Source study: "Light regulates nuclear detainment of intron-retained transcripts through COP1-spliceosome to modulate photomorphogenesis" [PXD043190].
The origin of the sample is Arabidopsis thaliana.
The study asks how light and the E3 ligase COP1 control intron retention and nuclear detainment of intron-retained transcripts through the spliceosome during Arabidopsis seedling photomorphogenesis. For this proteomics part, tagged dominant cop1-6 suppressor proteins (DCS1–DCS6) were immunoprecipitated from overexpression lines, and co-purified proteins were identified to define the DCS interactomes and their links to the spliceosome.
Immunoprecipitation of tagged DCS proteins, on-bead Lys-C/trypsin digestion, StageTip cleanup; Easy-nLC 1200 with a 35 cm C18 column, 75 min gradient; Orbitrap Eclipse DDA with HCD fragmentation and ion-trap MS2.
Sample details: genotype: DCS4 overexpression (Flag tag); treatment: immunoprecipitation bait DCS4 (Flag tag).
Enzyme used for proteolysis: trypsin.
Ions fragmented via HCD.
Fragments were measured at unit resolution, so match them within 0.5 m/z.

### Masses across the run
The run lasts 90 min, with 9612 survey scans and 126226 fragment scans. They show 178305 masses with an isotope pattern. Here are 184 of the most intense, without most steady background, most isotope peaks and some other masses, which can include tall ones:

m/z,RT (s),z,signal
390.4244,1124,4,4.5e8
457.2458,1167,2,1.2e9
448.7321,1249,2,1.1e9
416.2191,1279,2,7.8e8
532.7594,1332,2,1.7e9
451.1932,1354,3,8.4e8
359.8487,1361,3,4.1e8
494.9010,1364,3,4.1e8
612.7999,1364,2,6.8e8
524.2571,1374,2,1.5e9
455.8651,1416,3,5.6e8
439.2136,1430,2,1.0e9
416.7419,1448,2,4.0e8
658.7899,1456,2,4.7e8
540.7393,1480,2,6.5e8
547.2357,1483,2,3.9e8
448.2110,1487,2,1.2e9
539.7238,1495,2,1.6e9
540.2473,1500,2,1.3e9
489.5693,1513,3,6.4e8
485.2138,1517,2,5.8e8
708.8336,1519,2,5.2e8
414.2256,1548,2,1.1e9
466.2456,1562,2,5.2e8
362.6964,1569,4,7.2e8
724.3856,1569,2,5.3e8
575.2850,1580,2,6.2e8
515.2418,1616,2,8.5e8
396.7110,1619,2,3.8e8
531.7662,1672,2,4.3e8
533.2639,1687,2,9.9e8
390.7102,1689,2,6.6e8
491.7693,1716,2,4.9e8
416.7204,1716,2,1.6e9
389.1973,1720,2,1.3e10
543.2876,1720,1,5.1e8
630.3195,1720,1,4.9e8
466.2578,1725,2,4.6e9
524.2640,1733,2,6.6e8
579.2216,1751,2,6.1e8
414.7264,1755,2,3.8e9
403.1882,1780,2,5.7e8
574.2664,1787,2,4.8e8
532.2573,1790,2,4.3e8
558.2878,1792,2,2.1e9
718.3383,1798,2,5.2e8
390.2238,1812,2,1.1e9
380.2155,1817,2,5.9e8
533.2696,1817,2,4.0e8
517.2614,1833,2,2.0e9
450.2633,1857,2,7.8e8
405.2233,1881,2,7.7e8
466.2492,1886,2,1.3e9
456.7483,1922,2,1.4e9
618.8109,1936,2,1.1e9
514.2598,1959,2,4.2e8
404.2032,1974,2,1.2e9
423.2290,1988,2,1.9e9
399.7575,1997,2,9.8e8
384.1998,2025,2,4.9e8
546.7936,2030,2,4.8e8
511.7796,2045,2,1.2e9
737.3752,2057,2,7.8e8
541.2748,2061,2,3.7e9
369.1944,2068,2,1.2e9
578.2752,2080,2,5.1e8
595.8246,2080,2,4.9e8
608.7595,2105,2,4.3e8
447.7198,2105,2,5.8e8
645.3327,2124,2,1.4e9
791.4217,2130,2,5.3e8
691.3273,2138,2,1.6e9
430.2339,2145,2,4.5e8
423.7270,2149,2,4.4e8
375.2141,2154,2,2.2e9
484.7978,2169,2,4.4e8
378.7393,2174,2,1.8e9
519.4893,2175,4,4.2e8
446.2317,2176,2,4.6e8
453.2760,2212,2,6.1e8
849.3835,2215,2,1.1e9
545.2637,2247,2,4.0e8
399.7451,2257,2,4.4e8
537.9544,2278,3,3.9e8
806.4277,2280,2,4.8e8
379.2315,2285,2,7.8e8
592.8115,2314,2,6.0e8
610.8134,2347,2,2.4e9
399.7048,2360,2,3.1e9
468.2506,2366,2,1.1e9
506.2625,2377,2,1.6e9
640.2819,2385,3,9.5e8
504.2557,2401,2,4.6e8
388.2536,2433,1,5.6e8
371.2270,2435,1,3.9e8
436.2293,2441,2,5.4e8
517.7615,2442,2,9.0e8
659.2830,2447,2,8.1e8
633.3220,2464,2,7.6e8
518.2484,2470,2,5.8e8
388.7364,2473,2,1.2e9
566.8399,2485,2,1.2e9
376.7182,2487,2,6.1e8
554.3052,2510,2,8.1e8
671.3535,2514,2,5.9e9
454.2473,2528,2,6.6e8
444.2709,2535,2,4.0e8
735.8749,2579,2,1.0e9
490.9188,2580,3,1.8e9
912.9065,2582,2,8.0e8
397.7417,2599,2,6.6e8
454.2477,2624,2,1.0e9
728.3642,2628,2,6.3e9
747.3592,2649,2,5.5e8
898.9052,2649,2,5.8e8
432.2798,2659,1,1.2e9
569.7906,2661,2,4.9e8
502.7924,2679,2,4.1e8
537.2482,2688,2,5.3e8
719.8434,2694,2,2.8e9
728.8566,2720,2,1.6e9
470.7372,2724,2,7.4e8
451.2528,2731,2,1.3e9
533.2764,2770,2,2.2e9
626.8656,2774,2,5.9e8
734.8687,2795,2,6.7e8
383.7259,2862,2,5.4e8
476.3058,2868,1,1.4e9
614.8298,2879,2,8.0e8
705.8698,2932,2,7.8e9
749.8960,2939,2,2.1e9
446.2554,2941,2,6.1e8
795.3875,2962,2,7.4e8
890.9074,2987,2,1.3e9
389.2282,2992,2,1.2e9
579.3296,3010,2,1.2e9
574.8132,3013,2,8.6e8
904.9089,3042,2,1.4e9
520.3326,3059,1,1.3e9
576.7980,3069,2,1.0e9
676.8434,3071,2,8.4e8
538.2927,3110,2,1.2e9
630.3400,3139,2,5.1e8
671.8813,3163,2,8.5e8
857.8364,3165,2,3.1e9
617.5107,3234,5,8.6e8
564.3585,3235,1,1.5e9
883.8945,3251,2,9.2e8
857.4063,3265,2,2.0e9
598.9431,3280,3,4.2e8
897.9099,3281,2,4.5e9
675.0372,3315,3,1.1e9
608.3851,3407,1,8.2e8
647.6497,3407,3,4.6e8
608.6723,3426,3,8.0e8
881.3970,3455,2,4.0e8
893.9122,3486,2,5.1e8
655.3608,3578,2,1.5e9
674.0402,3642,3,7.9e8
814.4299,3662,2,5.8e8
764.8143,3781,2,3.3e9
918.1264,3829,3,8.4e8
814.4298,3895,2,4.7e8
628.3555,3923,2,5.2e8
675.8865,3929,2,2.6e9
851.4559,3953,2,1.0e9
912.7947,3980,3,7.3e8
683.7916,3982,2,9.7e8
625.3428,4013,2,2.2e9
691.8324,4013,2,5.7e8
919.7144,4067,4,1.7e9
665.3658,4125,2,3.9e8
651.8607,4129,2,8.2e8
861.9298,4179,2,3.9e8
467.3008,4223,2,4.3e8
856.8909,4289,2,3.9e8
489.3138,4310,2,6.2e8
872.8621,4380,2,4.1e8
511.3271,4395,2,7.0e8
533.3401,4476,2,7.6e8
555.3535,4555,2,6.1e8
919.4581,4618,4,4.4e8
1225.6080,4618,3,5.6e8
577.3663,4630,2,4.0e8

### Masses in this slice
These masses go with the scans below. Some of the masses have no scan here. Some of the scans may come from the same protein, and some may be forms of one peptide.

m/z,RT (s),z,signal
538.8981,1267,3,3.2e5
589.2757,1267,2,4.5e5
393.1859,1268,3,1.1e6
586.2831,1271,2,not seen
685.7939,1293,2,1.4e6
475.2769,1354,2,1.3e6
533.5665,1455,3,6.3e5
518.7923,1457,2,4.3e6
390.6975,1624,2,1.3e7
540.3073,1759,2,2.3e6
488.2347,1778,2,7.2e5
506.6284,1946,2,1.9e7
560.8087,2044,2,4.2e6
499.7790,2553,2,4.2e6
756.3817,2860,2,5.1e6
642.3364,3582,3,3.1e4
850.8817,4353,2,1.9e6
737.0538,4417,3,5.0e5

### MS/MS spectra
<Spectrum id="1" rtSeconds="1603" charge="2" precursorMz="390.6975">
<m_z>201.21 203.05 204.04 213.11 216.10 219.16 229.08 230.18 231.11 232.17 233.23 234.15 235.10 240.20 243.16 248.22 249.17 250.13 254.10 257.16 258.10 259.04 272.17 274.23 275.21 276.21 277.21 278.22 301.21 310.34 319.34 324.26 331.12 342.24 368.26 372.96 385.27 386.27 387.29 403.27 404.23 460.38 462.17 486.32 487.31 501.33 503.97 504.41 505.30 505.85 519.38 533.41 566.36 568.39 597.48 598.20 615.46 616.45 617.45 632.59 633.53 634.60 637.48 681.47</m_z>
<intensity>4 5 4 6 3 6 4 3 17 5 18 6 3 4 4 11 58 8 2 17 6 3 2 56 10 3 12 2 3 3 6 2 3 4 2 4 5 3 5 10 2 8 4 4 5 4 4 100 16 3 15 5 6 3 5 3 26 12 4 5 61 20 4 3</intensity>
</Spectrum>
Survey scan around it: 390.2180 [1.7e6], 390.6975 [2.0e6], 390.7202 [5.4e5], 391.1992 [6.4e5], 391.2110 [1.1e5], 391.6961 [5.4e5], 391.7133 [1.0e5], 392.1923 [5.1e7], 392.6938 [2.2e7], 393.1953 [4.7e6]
Shortlist: not identified

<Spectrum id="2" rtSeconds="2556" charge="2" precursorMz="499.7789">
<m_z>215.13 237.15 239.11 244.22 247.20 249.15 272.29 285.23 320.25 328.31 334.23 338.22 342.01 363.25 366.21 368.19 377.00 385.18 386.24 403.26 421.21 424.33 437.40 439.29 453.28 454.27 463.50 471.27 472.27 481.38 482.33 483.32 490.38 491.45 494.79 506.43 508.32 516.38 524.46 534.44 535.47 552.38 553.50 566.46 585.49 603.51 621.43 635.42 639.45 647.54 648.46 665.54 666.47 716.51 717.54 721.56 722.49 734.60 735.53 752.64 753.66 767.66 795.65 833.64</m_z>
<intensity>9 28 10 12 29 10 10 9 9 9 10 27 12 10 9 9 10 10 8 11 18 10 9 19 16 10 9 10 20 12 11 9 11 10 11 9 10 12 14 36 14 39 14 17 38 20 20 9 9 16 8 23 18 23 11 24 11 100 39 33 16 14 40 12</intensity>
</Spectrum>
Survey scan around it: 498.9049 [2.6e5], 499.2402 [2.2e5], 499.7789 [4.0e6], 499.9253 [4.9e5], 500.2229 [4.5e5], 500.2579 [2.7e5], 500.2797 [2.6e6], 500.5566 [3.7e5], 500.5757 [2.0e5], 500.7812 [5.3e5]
Shortlist:
1. VHTTLLSVE (prob. 99%)
Peak identities: 237.15 -> b2; 247.20 -> y2; 320.25 -> b3-18; 334.23 -> y3; 338.22 -> b3; 439.29 -> b4; 534.44 -> b5-18; 535.47 -> b5-18 M+1; 552.38 -> b5; 553.50 -> b5 M+1; 665.54 -> b6; 752.64 -> b7; 753.66 -> b7 M+1

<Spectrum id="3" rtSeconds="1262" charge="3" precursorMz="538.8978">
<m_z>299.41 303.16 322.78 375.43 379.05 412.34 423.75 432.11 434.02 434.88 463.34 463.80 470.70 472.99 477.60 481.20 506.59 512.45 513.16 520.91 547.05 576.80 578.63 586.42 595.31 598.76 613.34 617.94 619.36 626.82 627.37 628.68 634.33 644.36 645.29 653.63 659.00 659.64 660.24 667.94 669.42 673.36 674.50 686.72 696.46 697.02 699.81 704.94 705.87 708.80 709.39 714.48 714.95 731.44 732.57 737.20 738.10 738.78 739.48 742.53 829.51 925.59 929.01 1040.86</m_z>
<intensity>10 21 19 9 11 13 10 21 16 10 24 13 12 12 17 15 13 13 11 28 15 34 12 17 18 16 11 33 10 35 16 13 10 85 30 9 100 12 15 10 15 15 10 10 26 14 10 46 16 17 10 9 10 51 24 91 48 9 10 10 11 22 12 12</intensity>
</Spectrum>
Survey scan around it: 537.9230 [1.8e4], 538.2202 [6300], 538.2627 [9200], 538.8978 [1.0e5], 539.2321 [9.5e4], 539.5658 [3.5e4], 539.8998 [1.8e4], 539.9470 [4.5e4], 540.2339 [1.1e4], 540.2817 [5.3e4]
Shortlist:
1. AAGVM[+15.9949]EDGHSPDEQR (prob. 99%)
Peak identities: 299.41 -> b4; 303.16 -> y2; 432.11 -> y3; 463.34 -> y8^2; 520.91 -> y9^2; 627.37 -> y5-17; 644.36 -> y5; 645.29 -> y5 M+1; 659.00 -> y11^2; 731.44 -> y6; 732.57 -> y6 M+1; 737.20 -> y13^2; 925.59 -> y8

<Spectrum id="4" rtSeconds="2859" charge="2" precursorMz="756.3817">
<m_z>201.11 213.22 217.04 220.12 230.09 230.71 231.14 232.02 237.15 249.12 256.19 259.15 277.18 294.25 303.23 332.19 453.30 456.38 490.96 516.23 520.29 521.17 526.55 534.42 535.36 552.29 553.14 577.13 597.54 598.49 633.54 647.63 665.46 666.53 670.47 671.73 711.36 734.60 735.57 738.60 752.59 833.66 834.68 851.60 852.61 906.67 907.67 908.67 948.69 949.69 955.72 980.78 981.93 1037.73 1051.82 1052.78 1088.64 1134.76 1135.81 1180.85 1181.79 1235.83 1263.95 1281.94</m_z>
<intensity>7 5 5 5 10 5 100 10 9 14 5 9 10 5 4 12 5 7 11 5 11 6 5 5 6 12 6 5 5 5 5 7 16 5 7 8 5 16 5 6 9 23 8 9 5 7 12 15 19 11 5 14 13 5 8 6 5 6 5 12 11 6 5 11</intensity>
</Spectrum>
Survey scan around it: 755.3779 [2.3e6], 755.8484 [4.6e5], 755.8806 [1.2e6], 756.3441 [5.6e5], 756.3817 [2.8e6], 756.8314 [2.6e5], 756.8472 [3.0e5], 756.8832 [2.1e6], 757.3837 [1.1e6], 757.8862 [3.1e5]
Compared with scan 2, this peptide measures about 513.21 Da heavier. Recurring here: that scan's b2, b5, b6 and b7. Shifted by that mass: scan 2's b3 to 851.60 (b8 here).
Shortlist:
1. VHTTLLSVEAETPD (prob. 99%)
Peak identities: 213.22 -> y2-18; 231.14 -> y2; 237.15 -> b2; 332.19 -> y3; 490.96 -> b9^2; 534.42 -> b5-18; 552.29 -> b5; 553.14 -> b5 M+1; 647.63 -> b6-18; 665.46 -> b6; 666.53 -> b6 M+1; 734.60 -> b7-18; 735.57 -> b7-18 M+1; 752.59 -> b7; 833.66 -> b8-18; 834.68 -> b8-18 M+1; 851.60 -> b8; 852.61 -> b8 M+1; 980.78 -> b9; 1051.82 -> b10; 1052.78 -> b10 M+1; 1180.85 -> b11; 1181.79 -> b11 M+1; 1281.94 -> b12

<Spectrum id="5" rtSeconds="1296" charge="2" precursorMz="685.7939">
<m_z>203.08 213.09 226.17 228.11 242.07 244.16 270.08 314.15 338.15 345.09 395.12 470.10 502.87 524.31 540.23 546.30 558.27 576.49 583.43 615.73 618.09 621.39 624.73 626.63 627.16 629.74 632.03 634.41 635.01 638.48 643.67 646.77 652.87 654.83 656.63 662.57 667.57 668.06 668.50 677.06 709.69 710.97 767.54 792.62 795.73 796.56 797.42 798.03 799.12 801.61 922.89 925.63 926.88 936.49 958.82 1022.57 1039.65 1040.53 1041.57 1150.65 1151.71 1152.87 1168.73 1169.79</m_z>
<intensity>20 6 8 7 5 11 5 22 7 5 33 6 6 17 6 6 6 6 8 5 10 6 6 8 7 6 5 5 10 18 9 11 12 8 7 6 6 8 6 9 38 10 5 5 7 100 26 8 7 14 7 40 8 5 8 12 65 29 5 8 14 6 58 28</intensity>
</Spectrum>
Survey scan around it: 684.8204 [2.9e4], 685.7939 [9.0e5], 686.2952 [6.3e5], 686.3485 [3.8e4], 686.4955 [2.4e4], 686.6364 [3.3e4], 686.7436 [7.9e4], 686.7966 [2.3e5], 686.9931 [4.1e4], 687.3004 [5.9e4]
Shortlist:
1. TTENESANEGYR (prob. 99%)
Peak identities: 203.08 -> b2; 314.15 -> b3-18; 395.12 -> y3; 524.31 -> y4; 558.27 -> b5-17; 621.39 -> y5-17; 626.63 -> y11-18^2; 634.41 -> a6; 638.48 -> y5; 662.57 -> b6; 677.06 -> p-18^2; 709.69 -> y6; 796.56 -> y7; 797.42 -> y7 M+1; 925.63 -> y8; 1022.57 -> y9-17; 1039.65 -> y9; 1040.53 -> y9 M+1; 1150.65 -> y10-18; 1151.71 -> y10-17; 1152.87 -> y10-17 M+1; 1168.73 -> y10; 1169.79 -> y10 M+1

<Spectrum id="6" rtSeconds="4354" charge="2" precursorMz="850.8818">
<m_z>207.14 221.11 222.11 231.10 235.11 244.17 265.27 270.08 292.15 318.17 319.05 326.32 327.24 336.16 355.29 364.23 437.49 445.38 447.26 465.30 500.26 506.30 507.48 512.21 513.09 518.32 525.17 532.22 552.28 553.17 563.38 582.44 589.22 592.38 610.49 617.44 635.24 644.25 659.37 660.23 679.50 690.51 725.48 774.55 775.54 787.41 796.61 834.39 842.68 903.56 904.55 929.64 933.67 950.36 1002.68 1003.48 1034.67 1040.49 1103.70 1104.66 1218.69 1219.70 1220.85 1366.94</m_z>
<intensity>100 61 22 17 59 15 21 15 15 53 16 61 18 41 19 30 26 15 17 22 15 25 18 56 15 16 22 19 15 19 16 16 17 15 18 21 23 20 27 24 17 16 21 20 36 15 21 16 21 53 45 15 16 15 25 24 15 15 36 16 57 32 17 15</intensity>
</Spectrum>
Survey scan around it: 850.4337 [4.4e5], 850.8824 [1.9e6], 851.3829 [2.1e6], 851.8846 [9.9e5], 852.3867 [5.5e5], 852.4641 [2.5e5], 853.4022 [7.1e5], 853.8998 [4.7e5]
Shortlist:
1. AYTFDTVEDFWGLH (prob. 99%)
Peak identities: 207.14 -> a2; 235.11 -> b2; 318.17 -> b3-18; 326.32 -> y3; 336.16 -> b3; 465.30 -> b4-18; 512.21 -> y4; 513.09 -> y4 M+1; 659.37 -> y5; 774.55 -> y6; 903.56 -> y7; 1002.68 -> y8; 1103.70 -> y9; 1104.66 -> y9 M+1; 1218.69 -> y10; 1219.70 -> y10 M+1

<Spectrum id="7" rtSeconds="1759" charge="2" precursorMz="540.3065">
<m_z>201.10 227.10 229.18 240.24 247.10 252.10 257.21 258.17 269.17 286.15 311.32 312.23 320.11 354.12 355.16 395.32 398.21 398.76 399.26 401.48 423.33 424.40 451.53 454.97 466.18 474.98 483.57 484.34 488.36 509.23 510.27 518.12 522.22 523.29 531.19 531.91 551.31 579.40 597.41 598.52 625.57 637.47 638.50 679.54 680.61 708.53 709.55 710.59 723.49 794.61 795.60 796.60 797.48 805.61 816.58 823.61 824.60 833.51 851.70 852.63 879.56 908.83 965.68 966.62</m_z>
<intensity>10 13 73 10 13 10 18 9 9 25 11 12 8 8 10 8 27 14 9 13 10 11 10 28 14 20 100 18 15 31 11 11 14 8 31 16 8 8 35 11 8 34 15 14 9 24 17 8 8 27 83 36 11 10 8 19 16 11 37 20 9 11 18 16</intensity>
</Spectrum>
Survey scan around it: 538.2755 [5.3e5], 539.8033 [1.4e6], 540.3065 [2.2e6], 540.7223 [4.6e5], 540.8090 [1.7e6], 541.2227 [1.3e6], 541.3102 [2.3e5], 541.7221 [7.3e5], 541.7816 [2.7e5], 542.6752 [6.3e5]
Shortlist:
1. KKPEPVDGPL (prob. 99%)
Peak identities: 229.18 -> y2; 240.24 -> b2-17; 257.21 -> b2; 286.15 -> y3; 354.12 -> b3; 401.48 -> y4; 483.57 -> b4; 531.19 -> p-18^2; 579.40 -> y6-18; 597.41 -> y6; 598.52 -> y6 M+1; 679.54 -> b6; 794.61 -> b7; 823.61 -> y8; 833.51 -> b8-18; 851.70 -> b8; 852.63 -> b8 M+1

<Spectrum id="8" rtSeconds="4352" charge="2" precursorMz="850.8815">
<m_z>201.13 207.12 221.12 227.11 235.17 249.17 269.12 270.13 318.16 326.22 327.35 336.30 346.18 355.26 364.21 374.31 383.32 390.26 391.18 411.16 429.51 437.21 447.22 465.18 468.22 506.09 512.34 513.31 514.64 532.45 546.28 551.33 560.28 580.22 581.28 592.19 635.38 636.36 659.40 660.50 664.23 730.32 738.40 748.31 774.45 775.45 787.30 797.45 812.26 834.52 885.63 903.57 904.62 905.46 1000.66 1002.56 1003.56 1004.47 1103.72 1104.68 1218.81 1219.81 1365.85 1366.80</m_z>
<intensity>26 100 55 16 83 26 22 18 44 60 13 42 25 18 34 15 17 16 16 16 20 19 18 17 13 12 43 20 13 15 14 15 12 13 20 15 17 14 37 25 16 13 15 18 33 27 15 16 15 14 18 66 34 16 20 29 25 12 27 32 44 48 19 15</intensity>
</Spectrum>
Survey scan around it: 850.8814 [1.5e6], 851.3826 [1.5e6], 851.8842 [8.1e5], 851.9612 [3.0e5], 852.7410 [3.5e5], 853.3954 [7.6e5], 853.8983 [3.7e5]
The same precursor as scan 6 and at about the same time. The peaks in common include scan 6's y3, y4, y5, y6, y7, y8, y9 and y10.
Shortlist:
1. AYTFDTVEDFWGLH (prob. 99%)
Peak identities: 207.12 -> a2; 235.17 -> b2; 269.12 -> y2; 318.16 -> b3-18; 326.22 -> y3; 336.30 -> b3; 512.34 -> y4; 659.40 -> y5; 774.45 -> y6; 903.57 -> y7; 904.62 -> y7 M+1; 1002.56 -> y8; 1103.72 -> y9; 1218.81 -> y10; 1365.85 -> y11; 1366.80 -> y11 M+1

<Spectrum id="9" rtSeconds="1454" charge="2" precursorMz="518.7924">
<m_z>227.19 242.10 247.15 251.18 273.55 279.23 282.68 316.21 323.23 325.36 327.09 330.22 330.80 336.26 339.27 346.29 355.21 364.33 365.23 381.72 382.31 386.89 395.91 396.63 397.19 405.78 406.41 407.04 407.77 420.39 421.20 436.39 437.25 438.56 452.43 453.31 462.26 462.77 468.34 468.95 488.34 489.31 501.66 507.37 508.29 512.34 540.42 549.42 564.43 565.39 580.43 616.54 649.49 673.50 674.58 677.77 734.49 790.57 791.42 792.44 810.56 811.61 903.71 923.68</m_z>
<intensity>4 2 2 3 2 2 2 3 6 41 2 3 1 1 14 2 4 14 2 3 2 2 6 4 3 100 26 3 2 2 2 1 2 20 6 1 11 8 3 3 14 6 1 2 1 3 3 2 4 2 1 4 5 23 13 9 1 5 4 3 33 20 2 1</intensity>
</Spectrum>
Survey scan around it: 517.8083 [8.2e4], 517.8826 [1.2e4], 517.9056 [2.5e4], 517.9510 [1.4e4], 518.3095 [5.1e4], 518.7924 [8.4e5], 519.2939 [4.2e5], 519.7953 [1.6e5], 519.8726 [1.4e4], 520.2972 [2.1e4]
Shortlist:
1. IIHGKPSGID (prob. 99%)
Peak identities: 227.19 -> b2; 346.29 -> b3-18; 364.33 -> b3; 365.23 -> b3 M+1; 405.78 -> y8^2; 462.26 -> y9^2; 488.34 -> y5; 489.31 -> y5 M+1; 616.54 -> y6; 673.50 -> y7; 674.58 -> y7 M+1; 790.57 -> b8; 810.56 -> y8; 811.61 -> y8 M+1

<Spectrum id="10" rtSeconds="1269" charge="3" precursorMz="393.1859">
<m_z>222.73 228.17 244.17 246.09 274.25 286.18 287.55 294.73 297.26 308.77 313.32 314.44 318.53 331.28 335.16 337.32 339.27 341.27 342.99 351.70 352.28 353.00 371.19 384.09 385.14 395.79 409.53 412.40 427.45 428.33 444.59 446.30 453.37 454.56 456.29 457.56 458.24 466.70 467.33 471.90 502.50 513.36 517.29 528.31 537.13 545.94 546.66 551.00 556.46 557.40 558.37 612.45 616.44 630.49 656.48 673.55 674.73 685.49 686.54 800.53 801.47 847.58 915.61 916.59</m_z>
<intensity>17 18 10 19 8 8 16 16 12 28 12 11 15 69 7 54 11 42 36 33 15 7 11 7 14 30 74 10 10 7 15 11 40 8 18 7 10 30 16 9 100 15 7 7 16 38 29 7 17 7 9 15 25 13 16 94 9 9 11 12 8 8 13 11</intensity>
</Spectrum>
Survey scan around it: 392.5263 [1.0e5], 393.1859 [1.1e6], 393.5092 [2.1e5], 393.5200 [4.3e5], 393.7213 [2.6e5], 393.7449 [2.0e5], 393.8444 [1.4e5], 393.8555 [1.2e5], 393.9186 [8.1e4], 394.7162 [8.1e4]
Shortlist:
1. SSADDEELRR (prob. 99%)
Peak identities: 222.73 -> y3^2; 228.17 -> b3-18; 246.09 -> b3; 331.28 -> y2; 351.70 -> y5^2; 409.53 -> y6^2; 466.70 -> y7^2; 502.50 -> y8^2 or b9^2; 545.94 -> y9^2

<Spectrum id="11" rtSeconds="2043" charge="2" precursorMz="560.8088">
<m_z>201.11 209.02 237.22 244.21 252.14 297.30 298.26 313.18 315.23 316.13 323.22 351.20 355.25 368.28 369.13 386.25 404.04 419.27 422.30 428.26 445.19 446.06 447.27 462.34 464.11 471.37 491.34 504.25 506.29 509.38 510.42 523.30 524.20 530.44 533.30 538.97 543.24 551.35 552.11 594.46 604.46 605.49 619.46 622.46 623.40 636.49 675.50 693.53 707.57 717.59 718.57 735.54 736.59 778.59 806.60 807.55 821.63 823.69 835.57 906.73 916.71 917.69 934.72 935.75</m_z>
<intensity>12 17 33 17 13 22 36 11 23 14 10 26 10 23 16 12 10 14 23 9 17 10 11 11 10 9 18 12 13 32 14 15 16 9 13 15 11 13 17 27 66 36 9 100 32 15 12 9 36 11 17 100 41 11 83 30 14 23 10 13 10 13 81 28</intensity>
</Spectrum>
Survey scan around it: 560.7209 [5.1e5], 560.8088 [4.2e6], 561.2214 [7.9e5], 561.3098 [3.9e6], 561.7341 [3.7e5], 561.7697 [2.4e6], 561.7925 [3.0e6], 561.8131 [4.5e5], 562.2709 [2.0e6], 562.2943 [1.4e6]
Shortlist:
1. VHNASLIAQPA (prob. 99%)
Peak identities: 237.22 -> b2; 297.30 -> y3-18; 298.26 -> y3-17; 315.23 -> y3; 323.22 -> a3; 351.20 -> b3; 368.28 -> y4-18 or b7^2; 386.25 -> y4; 422.30 -> b4; 491.34 -> b5-18; 509.38 -> b5; 510.42 -> b5 M+1; 552.11 -> p-18^2; 594.46 -> a6 or y6-18; 604.46 -> b6-18; 622.46 -> b6; 623.40 -> b6 M+1; 717.59 -> b7-18; 735.54 -> b7; 736.59 -> b7 M+1; 806.60 -> b8; 807.55 -> b8 M+1; 916.71 -> b9-18; 934.72 -> b9; 935.75 -> b9 M+1

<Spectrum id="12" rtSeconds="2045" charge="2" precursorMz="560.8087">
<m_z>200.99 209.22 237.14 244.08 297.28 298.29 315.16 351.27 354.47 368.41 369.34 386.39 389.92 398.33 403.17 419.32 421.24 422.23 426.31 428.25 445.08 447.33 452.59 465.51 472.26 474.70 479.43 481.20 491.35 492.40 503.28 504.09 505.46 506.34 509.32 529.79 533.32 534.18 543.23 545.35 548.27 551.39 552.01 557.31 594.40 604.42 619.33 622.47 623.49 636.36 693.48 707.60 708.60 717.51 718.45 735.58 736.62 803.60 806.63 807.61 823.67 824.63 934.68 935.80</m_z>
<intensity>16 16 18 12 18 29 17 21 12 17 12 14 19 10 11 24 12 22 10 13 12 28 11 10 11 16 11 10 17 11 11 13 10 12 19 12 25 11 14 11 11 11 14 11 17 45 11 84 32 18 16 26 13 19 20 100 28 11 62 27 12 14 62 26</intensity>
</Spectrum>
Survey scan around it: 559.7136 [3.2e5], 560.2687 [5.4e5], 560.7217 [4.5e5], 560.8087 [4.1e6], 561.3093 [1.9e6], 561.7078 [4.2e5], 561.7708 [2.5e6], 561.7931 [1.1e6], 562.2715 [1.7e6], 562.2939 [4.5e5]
Same precursor as scan 11 and at about the same time. Recurring here: that scan's b4, b5, b6, b7, b8, b9, y3 and y4.
Shortlist:
1. VHNASLIAQPA (prob. 99%)
Peak identities: 209.22 -> a2; 237.14 -> b2; 297.28 -> y3-18; 315.16 -> y3; 351.27 -> b3; 386.39 -> y4; 422.23 -> b4; 491.35 -> b5-18; 509.32 -> b5; 552.01 -> p-18^2; 604.42 -> b6-18; 622.47 -> b6; 623.49 -> b6 M+1; 717.51 -> b7-18; 718.45 -> b7-17; 735.58 -> b7; 736.62 -> b7 M+1; 806.63 -> b8; 807.61 -> b8 M+1; 934.68 -> b9; 935.80 -> b9 M+1

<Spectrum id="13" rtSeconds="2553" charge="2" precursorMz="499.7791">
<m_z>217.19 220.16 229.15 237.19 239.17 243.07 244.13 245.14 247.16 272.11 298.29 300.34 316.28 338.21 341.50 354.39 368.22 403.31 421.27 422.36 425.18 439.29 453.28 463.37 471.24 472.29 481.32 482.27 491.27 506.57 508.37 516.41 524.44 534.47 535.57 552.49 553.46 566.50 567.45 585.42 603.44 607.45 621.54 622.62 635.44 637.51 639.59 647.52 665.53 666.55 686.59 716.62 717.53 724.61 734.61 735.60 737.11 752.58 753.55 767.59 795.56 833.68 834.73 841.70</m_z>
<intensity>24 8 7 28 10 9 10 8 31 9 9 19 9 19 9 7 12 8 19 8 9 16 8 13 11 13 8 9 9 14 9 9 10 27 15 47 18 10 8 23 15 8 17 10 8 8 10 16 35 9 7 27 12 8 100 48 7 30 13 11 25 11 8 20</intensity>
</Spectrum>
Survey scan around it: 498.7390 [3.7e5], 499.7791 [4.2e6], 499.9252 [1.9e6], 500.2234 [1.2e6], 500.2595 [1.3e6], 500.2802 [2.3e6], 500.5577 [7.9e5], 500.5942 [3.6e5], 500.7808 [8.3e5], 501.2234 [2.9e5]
The same precursor as scan 2 and at about the same time. Recurring here: scan 2's b2, b3, b4, b5, b6, b7 and y2.
Shortlist:
1. VHTTLLSVE (prob. 99%)
Peak identities: 229.15 -> y2-18; 237.19 -> b2; 247.16 -> y2; 338.21 -> b3; 421.27 -> b4-18; 439.29 -> b4; 552.49 -> b5; 553.46 -> b5 M+1; 637.51 -> a6; 665.53 -> b6; 666.55 -> b6 M+1; 752.58 -> b7; 753.55 -> b7 M+1

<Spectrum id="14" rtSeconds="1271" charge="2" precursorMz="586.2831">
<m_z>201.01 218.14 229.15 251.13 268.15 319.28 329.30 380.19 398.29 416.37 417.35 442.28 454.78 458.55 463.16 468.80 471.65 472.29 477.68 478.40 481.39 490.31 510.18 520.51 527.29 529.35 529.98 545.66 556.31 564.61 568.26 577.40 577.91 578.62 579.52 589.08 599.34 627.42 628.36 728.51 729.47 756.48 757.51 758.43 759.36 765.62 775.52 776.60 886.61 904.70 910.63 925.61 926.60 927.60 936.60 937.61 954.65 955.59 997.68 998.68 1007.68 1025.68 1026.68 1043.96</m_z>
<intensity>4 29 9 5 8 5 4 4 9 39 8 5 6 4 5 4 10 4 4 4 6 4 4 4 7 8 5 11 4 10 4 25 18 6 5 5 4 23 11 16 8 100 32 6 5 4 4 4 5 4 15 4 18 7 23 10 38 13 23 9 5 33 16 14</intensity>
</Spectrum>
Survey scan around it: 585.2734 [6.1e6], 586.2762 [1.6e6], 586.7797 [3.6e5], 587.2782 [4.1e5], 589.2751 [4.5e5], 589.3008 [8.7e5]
Shortlist:
1. [-17.0265]-QRETEEPTAK (prob. 99%)
Peak identities: 218.14 -> y2; 251.13 -> b2-17; 268.15 -> b2; 319.28 -> y3; 380.19 -> b3-17; 398.29 -> y4-18; 416.37 -> y4; 417.35 -> y4 M+1; 481.39 -> b4-17; 545.66 -> y5; 577.40 -> p-18^2; 627.42 -> b5; 628.36 -> b5 M+1; 728.51 -> a6; 756.48 -> b6; 757.51 -> b6 M+1; 775.52 -> y7; 886.61 -> y8-18; 904.70 -> y8; 926.60 -> a8; 936.60 -> b8-18; 954.65 -> b8; 955.59 -> b8 M+1; 1007.68 -> b9-18; 1025.68 -> b9; 1026.68 -> b9 M+1

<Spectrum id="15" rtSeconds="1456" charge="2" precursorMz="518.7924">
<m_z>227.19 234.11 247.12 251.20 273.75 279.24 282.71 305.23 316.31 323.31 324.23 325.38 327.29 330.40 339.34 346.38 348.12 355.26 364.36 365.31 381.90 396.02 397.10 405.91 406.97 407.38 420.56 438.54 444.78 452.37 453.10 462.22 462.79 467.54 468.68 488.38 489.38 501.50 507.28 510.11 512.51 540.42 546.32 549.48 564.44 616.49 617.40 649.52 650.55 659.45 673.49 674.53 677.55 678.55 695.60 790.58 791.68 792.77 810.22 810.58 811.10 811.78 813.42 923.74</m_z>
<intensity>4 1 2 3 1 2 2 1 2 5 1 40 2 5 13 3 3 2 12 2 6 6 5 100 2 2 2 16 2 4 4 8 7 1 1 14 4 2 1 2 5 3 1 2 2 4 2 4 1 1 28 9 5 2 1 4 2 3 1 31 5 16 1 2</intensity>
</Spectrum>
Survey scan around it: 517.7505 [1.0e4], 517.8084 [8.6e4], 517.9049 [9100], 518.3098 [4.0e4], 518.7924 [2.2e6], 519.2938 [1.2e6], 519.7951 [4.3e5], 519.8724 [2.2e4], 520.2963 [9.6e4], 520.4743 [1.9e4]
Same precursor as scan 9 and at about the same time. The peaks in common include that scan's b3, b8, y5, y6, y7, y8, y8^2 and y9^2.
Shortlist:
1. IIHGKPSGID (prob. 99%)
Peak identities: 227.19 -> b2; 346.38 -> b3-18; 364.36 -> b3; 365.31 -> b3 M+1; 405.91 -> y8^2; 462.22 -> y9^2; 488.38 -> y5; 489.38 -> y5 M+1; 616.49 -> y6; 617.40 -> y6 M+1; 673.49 -> y7; 674.53 -> y7 M+1; 790.58 -> b8; 791.68 -> b8 M+1; 810.58 -> y8; 923.74 -> y9

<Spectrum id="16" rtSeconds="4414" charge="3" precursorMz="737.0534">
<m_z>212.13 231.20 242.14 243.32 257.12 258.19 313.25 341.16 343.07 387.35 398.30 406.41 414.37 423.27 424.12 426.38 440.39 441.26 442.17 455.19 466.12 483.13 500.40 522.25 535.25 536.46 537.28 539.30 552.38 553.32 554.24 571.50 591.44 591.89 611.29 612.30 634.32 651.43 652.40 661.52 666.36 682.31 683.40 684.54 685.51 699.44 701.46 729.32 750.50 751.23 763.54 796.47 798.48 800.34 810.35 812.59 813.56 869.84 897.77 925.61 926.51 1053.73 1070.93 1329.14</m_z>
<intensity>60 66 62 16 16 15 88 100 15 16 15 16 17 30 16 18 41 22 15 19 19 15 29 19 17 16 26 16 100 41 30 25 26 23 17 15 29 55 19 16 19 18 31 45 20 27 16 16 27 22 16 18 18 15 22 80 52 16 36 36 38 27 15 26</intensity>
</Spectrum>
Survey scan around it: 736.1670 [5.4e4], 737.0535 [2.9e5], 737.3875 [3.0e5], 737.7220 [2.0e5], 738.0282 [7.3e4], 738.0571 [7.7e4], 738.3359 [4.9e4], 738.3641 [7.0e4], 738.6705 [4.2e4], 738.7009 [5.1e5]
Shortlist:
1. IQAIQEELQQFPNPNEVVL (prob. 99%)
Peak identities: 231.20 -> y2; 242.14 -> b2; 313.25 -> b3; 426.38 -> b4; 537.28 -> b5-17; 591.44 -> b10^2; 666.36 -> b6-17; 683.40 -> b6; 812.59 -> b7; 813.56 -> b7 M+1; 925.61 -> b8; 1053.73 -> b9

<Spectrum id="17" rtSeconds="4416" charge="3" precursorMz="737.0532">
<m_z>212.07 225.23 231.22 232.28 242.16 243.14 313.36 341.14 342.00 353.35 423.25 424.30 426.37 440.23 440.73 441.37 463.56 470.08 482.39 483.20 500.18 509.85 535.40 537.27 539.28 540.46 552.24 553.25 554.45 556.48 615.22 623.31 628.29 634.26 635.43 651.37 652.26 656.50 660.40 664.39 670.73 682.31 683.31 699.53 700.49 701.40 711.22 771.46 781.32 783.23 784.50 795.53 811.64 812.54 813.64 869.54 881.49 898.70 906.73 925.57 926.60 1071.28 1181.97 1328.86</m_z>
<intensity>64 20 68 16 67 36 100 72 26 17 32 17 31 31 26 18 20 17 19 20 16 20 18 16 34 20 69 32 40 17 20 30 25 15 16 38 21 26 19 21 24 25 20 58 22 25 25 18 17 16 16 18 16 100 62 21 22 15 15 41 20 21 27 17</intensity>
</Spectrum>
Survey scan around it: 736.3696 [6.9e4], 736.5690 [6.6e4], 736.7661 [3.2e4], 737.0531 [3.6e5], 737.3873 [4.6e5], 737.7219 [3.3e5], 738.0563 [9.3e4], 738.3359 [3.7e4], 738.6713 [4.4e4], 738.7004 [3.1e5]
Same precursor as scan 16 and at about the same time. Shared peaks include scan 16's b2, b3, b4, b7, b8 and y2.
Shortlist:
1. IQAIQEELQQFPNPNEVVL (prob. 99%)
Peak identities: 225.23 -> b2-17; 231.22 -> y2; 242.16 -> b2; 313.36 -> b3; 426.37 -> b4; 554.45 -> b5; 784.50 -> y7; 795.53 -> b7-17; 812.54 -> b7; 813.64 -> b7 M+1; 881.49 -> y8; 925.57 -> b8; 926.60 -> b8 M+1; 1328.86 -> b11

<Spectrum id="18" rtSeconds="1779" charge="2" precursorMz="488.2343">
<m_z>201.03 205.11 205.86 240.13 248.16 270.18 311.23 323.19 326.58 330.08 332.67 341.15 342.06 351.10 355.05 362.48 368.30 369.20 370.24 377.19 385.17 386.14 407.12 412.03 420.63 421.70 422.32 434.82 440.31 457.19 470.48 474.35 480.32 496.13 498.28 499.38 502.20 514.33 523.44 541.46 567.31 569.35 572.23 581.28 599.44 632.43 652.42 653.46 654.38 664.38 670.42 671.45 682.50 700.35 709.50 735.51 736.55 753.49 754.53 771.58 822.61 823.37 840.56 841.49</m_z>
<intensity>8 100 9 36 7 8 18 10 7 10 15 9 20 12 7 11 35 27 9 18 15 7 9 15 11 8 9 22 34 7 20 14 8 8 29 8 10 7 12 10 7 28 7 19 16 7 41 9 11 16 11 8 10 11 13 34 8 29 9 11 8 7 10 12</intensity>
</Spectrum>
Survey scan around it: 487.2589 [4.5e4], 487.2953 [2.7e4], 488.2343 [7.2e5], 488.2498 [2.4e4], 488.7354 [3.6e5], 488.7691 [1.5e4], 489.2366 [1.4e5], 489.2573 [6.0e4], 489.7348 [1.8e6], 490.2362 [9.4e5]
Shortlist:
1. APAAEETTSV (prob. 99%)
Peak identities: 205.11 -> y2; 240.13 -> b3; 311.23 -> b4; 407.12 -> y4; 422.32 -> b5-18; 440.31 -> b5; 569.35 -> b6; 652.42 -> b7-18; 653.46 -> b7-18 M+1; 670.42 -> b7

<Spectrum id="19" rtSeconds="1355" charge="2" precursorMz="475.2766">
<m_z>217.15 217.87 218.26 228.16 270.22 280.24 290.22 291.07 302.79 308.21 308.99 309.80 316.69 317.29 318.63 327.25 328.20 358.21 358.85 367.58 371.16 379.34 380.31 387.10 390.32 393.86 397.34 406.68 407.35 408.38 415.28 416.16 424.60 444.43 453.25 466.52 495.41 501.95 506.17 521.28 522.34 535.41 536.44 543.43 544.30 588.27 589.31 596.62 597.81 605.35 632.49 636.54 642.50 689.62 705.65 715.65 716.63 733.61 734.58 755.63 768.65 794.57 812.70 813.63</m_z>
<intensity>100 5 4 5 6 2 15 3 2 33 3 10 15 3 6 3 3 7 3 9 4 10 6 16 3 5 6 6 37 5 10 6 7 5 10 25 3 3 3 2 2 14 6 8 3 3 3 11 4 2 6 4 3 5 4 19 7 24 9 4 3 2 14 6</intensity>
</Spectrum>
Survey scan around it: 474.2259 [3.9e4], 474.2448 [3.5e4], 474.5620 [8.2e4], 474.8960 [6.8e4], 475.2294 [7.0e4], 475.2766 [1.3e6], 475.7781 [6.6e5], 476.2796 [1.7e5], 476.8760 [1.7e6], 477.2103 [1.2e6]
Shortlist:
1. HGLVKPTPT (prob. 99%)
Peak identities: 217.15 -> y2; 280.24 -> a3; 290.22 -> b3-18; 308.21 -> b3; 367.58 -> b7^2; 379.34 -> a4; 397.34 -> y4-18; 407.35 -> b4; 408.38 -> b4 M+1; 415.28 -> y4; 466.52 -> p-18^2; 535.41 -> b5; 536.44 -> b5 M+1; 543.43 -> y5; 544.30 -> y5 M+1; 632.49 -> b6; 642.50 -> y6; 733.61 -> b7; 734.58 -> b7 M+1; 755.63 -> y7; 794.57 -> y8-18; 812.70 -> y8 or b8-18

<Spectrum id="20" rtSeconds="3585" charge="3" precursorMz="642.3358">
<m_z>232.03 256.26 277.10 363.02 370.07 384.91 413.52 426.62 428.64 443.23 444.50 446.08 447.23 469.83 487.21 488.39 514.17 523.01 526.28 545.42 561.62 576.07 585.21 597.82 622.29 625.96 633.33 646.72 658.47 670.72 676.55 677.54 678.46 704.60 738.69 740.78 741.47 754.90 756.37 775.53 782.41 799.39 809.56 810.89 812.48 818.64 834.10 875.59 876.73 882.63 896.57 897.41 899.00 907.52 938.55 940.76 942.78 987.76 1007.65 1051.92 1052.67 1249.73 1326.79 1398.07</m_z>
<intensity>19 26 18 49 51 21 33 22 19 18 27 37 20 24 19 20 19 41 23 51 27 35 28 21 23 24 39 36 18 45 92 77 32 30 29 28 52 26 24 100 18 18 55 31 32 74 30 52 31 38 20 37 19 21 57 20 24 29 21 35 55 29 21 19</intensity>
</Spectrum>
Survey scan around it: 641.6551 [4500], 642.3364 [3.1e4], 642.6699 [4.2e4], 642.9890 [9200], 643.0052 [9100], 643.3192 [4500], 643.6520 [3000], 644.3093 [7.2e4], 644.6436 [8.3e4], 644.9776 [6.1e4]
Shortlist:
1. KVGPEGGLAELVVDEAEGR (prob. 99%)
Peak identities: 256.26 -> b5^2; 370.07 -> b8^2; 469.83 -> b10^2; 526.28 -> b11^2; 561.62 -> y5; 576.07 -> b12^2; 658.47 -> y6-18; 676.55 -> y6; 738.69 -> b8 or b15-18^2; 775.53 -> y7; 809.56 -> b9; 899.00 -> y18^2; 938.55 -> b10; 987.76 -> y9; 1051.92 -> b11; 1249.73 -> b13

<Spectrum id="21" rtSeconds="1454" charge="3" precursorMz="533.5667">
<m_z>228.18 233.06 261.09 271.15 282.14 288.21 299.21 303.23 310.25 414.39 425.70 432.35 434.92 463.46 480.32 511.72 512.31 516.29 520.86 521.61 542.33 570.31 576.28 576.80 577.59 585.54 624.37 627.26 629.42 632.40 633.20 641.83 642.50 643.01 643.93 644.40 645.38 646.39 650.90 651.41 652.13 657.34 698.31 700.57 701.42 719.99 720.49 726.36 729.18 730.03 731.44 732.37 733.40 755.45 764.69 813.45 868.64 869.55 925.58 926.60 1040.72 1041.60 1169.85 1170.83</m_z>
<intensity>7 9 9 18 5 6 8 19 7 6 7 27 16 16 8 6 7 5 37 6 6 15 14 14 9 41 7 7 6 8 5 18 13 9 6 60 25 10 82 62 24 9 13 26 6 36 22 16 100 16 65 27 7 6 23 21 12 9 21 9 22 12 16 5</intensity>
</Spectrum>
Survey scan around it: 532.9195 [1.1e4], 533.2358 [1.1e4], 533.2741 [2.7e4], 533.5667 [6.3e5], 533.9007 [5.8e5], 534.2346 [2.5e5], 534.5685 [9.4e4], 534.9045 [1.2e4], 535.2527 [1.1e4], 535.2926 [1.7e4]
Compared with scan 3, this peptide measures about 15.99 Da lighter. Shared peaks include scan 3's b4, y2, y3, y5, y8, y8^2 and y9^2. Shifted by that mass, divided by the ion's charge: that scan's y11^2 to 650.90, y13^2 to 729.18.
Shortlist:
1. AAGVMEDGHSPDEQR (prob. 99%)
Peak identities: 299.21 -> b4; 303.23 -> y2; 414.39 -> y3-18; 432.35 -> y3; 434.92 -> y7^2 or b9^2; 463.46 -> y8^2; 520.86 -> y9^2; 585.54 -> y10^2; 641.83 -> y11-18^2; 644.40 -> y5; 645.38 -> y5 M+1; 650.90 -> y11^2; 700.57 -> y12^2; 719.99 -> y13-18^2; 729.18 -> y13^2; 731.44 -> y6 or b8; 755.45 -> y14-18^2; 764.69 -> y14^2; 868.64 -> y7 or b9; 925.58 -> y8; 926.60 -> y8 M+1

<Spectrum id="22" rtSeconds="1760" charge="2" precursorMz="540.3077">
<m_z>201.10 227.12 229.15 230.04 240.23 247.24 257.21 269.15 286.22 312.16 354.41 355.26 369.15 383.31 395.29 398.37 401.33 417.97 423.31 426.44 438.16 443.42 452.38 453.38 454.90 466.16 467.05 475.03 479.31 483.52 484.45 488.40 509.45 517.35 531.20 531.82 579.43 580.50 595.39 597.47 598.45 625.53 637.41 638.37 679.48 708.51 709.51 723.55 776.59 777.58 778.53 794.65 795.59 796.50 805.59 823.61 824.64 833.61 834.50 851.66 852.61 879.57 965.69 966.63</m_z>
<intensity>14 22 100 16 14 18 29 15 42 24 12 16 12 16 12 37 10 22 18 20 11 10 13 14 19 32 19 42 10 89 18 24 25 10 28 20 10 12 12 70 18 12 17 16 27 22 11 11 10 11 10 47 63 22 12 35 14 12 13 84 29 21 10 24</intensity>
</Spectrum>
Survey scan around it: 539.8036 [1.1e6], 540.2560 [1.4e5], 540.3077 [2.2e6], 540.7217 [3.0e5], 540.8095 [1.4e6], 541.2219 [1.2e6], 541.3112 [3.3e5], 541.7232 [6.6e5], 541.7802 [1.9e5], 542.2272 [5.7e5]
Same precursor as scan 7 and at about the same time. Shared peaks include that scan's b6, b7, b8, y2, y3, y4, y6 and y8.
Shortlist:
1. KKPEPVDGPL (prob. 99%)
Peak identities: 229.15 -> y2; 240.23 -> b2-17; 257.21 -> b2; 286.22 -> y3; 354.41 -> b3; 383.31 -> y4-18; 401.33 -> y4; 475.03 -> b9^2; 483.52 -> b4; 484.45 -> b4 M+1; 580.50 -> b5; 597.47 -> y6; 598.45 -> y6 M+1; 679.48 -> b6; 708.51 -> y7-18; 709.51 -> y7-18 M+1; 776.59 -> b7-18; 777.58 -> b7-17; 794.65 -> b7; 805.59 -> y8-18; 823.61 -> y8; 824.64 -> y8 M+1; 833.61 -> b8-18; 834.50 -> b8-17; 851.66 -> b8; 852.61 -> b8 M+1

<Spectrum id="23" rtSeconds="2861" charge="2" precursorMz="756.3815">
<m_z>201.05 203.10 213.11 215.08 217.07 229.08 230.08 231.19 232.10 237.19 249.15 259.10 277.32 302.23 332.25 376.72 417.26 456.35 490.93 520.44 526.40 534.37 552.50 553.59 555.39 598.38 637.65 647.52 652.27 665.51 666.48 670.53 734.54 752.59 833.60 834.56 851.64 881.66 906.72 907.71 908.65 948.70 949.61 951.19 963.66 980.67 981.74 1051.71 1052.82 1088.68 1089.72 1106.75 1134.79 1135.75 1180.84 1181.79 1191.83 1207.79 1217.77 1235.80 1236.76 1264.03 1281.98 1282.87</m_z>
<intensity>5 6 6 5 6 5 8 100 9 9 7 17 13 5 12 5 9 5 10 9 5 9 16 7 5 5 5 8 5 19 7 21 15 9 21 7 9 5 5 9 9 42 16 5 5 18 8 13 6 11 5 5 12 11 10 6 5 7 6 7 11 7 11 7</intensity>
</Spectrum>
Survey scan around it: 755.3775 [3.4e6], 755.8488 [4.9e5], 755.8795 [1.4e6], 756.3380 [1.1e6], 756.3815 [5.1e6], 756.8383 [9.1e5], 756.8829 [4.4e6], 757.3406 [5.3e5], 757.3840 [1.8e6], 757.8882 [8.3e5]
The same precursor as scan 4 and at about the same time. The peaks in common include scan 4's b7, b8, b9, b9^2, b10, b11, y2 and y3.
Shortlist:
1. VHTTLLSVEAETPD (prob. 99%)
Peak identities: 213.11 -> y2-18; 231.19 -> y2; 237.19 -> b2; 332.25 -> y3; 490.93 -> b9^2; 534.37 -> b5-18; 552.50 -> b5; 553.59 -> b5 M+1; 637.65 -> a6; 647.52 -> b6-18; 665.51 -> b6; 666.48 -> b6 M+1; 734.54 -> b7-18; 752.59 -> b7; 833.60 -> b8-18; 834.56 -> b8-18 M+1; 851.64 -> b8; 963.66 -> b9-17; 980.67 -> b9; 981.74 -> b9 M+1; 1051.71 -> b10; 1052.82 -> b10 M+1; 1180.84 -> b11; 1181.79 -> b11 M+1

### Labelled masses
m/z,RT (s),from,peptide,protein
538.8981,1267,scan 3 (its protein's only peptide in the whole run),AAGVM[+15.9949]EDGHSPDEQR,JASSY (rests on one peptide)
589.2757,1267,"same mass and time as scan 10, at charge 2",SSADDEELRR,SEC3A (or a close relative)
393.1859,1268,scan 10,SSADDEELRR,SEC3A (or a close relative)
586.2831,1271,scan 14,[-17.0265]-QRETEEPTAK,ABCF3
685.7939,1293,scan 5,TTENESANEGYR,psbA
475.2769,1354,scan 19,HGLVKPTPT,ABCF3
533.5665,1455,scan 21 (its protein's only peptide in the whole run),AAGVMEDGHSPDEQR,JASSY (rests on one peptide)
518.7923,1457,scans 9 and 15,IIHGKPSGID,At5g27450
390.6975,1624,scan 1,unlabelled,-
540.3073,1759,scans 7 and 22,KKPEPVDGPL,ABCF3
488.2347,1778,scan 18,APAAEETTSV,P23-1
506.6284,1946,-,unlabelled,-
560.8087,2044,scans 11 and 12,VHNASLIAQPA,RPN9A
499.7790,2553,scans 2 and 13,VHTTLLSVE,RPN9A (or a close relative)
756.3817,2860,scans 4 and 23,VHTTLLSVEAETPD,RPN9A (or a close relative)
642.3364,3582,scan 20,KVGPEGGLAELVVDEAEGR,SSL8
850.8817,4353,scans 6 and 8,AYTFDTVEDFWGLH,EIF(ISO)4E
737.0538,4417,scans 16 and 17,IQAIQEELQQFPNPNEVVL,ATP4

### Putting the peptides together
- Scans 2, 4, 11, 12, 13 and 23: 3 peptides of 26S proteasome non-ATPase regulatory subunit 13 homolog A (RPN9A, Q8RWF0). These scans cover residues 259-269 and 369-382 of its 386 residues. 2 of the peptides could also come from a close relative.
- Scans 7, 14, 19 and 22: 3 peptides of ABC transporter F family member 3 (ABCF3, Q8H0V6). These scans cover residues 80-88, 110-119 and 273-282 of its 715 residues.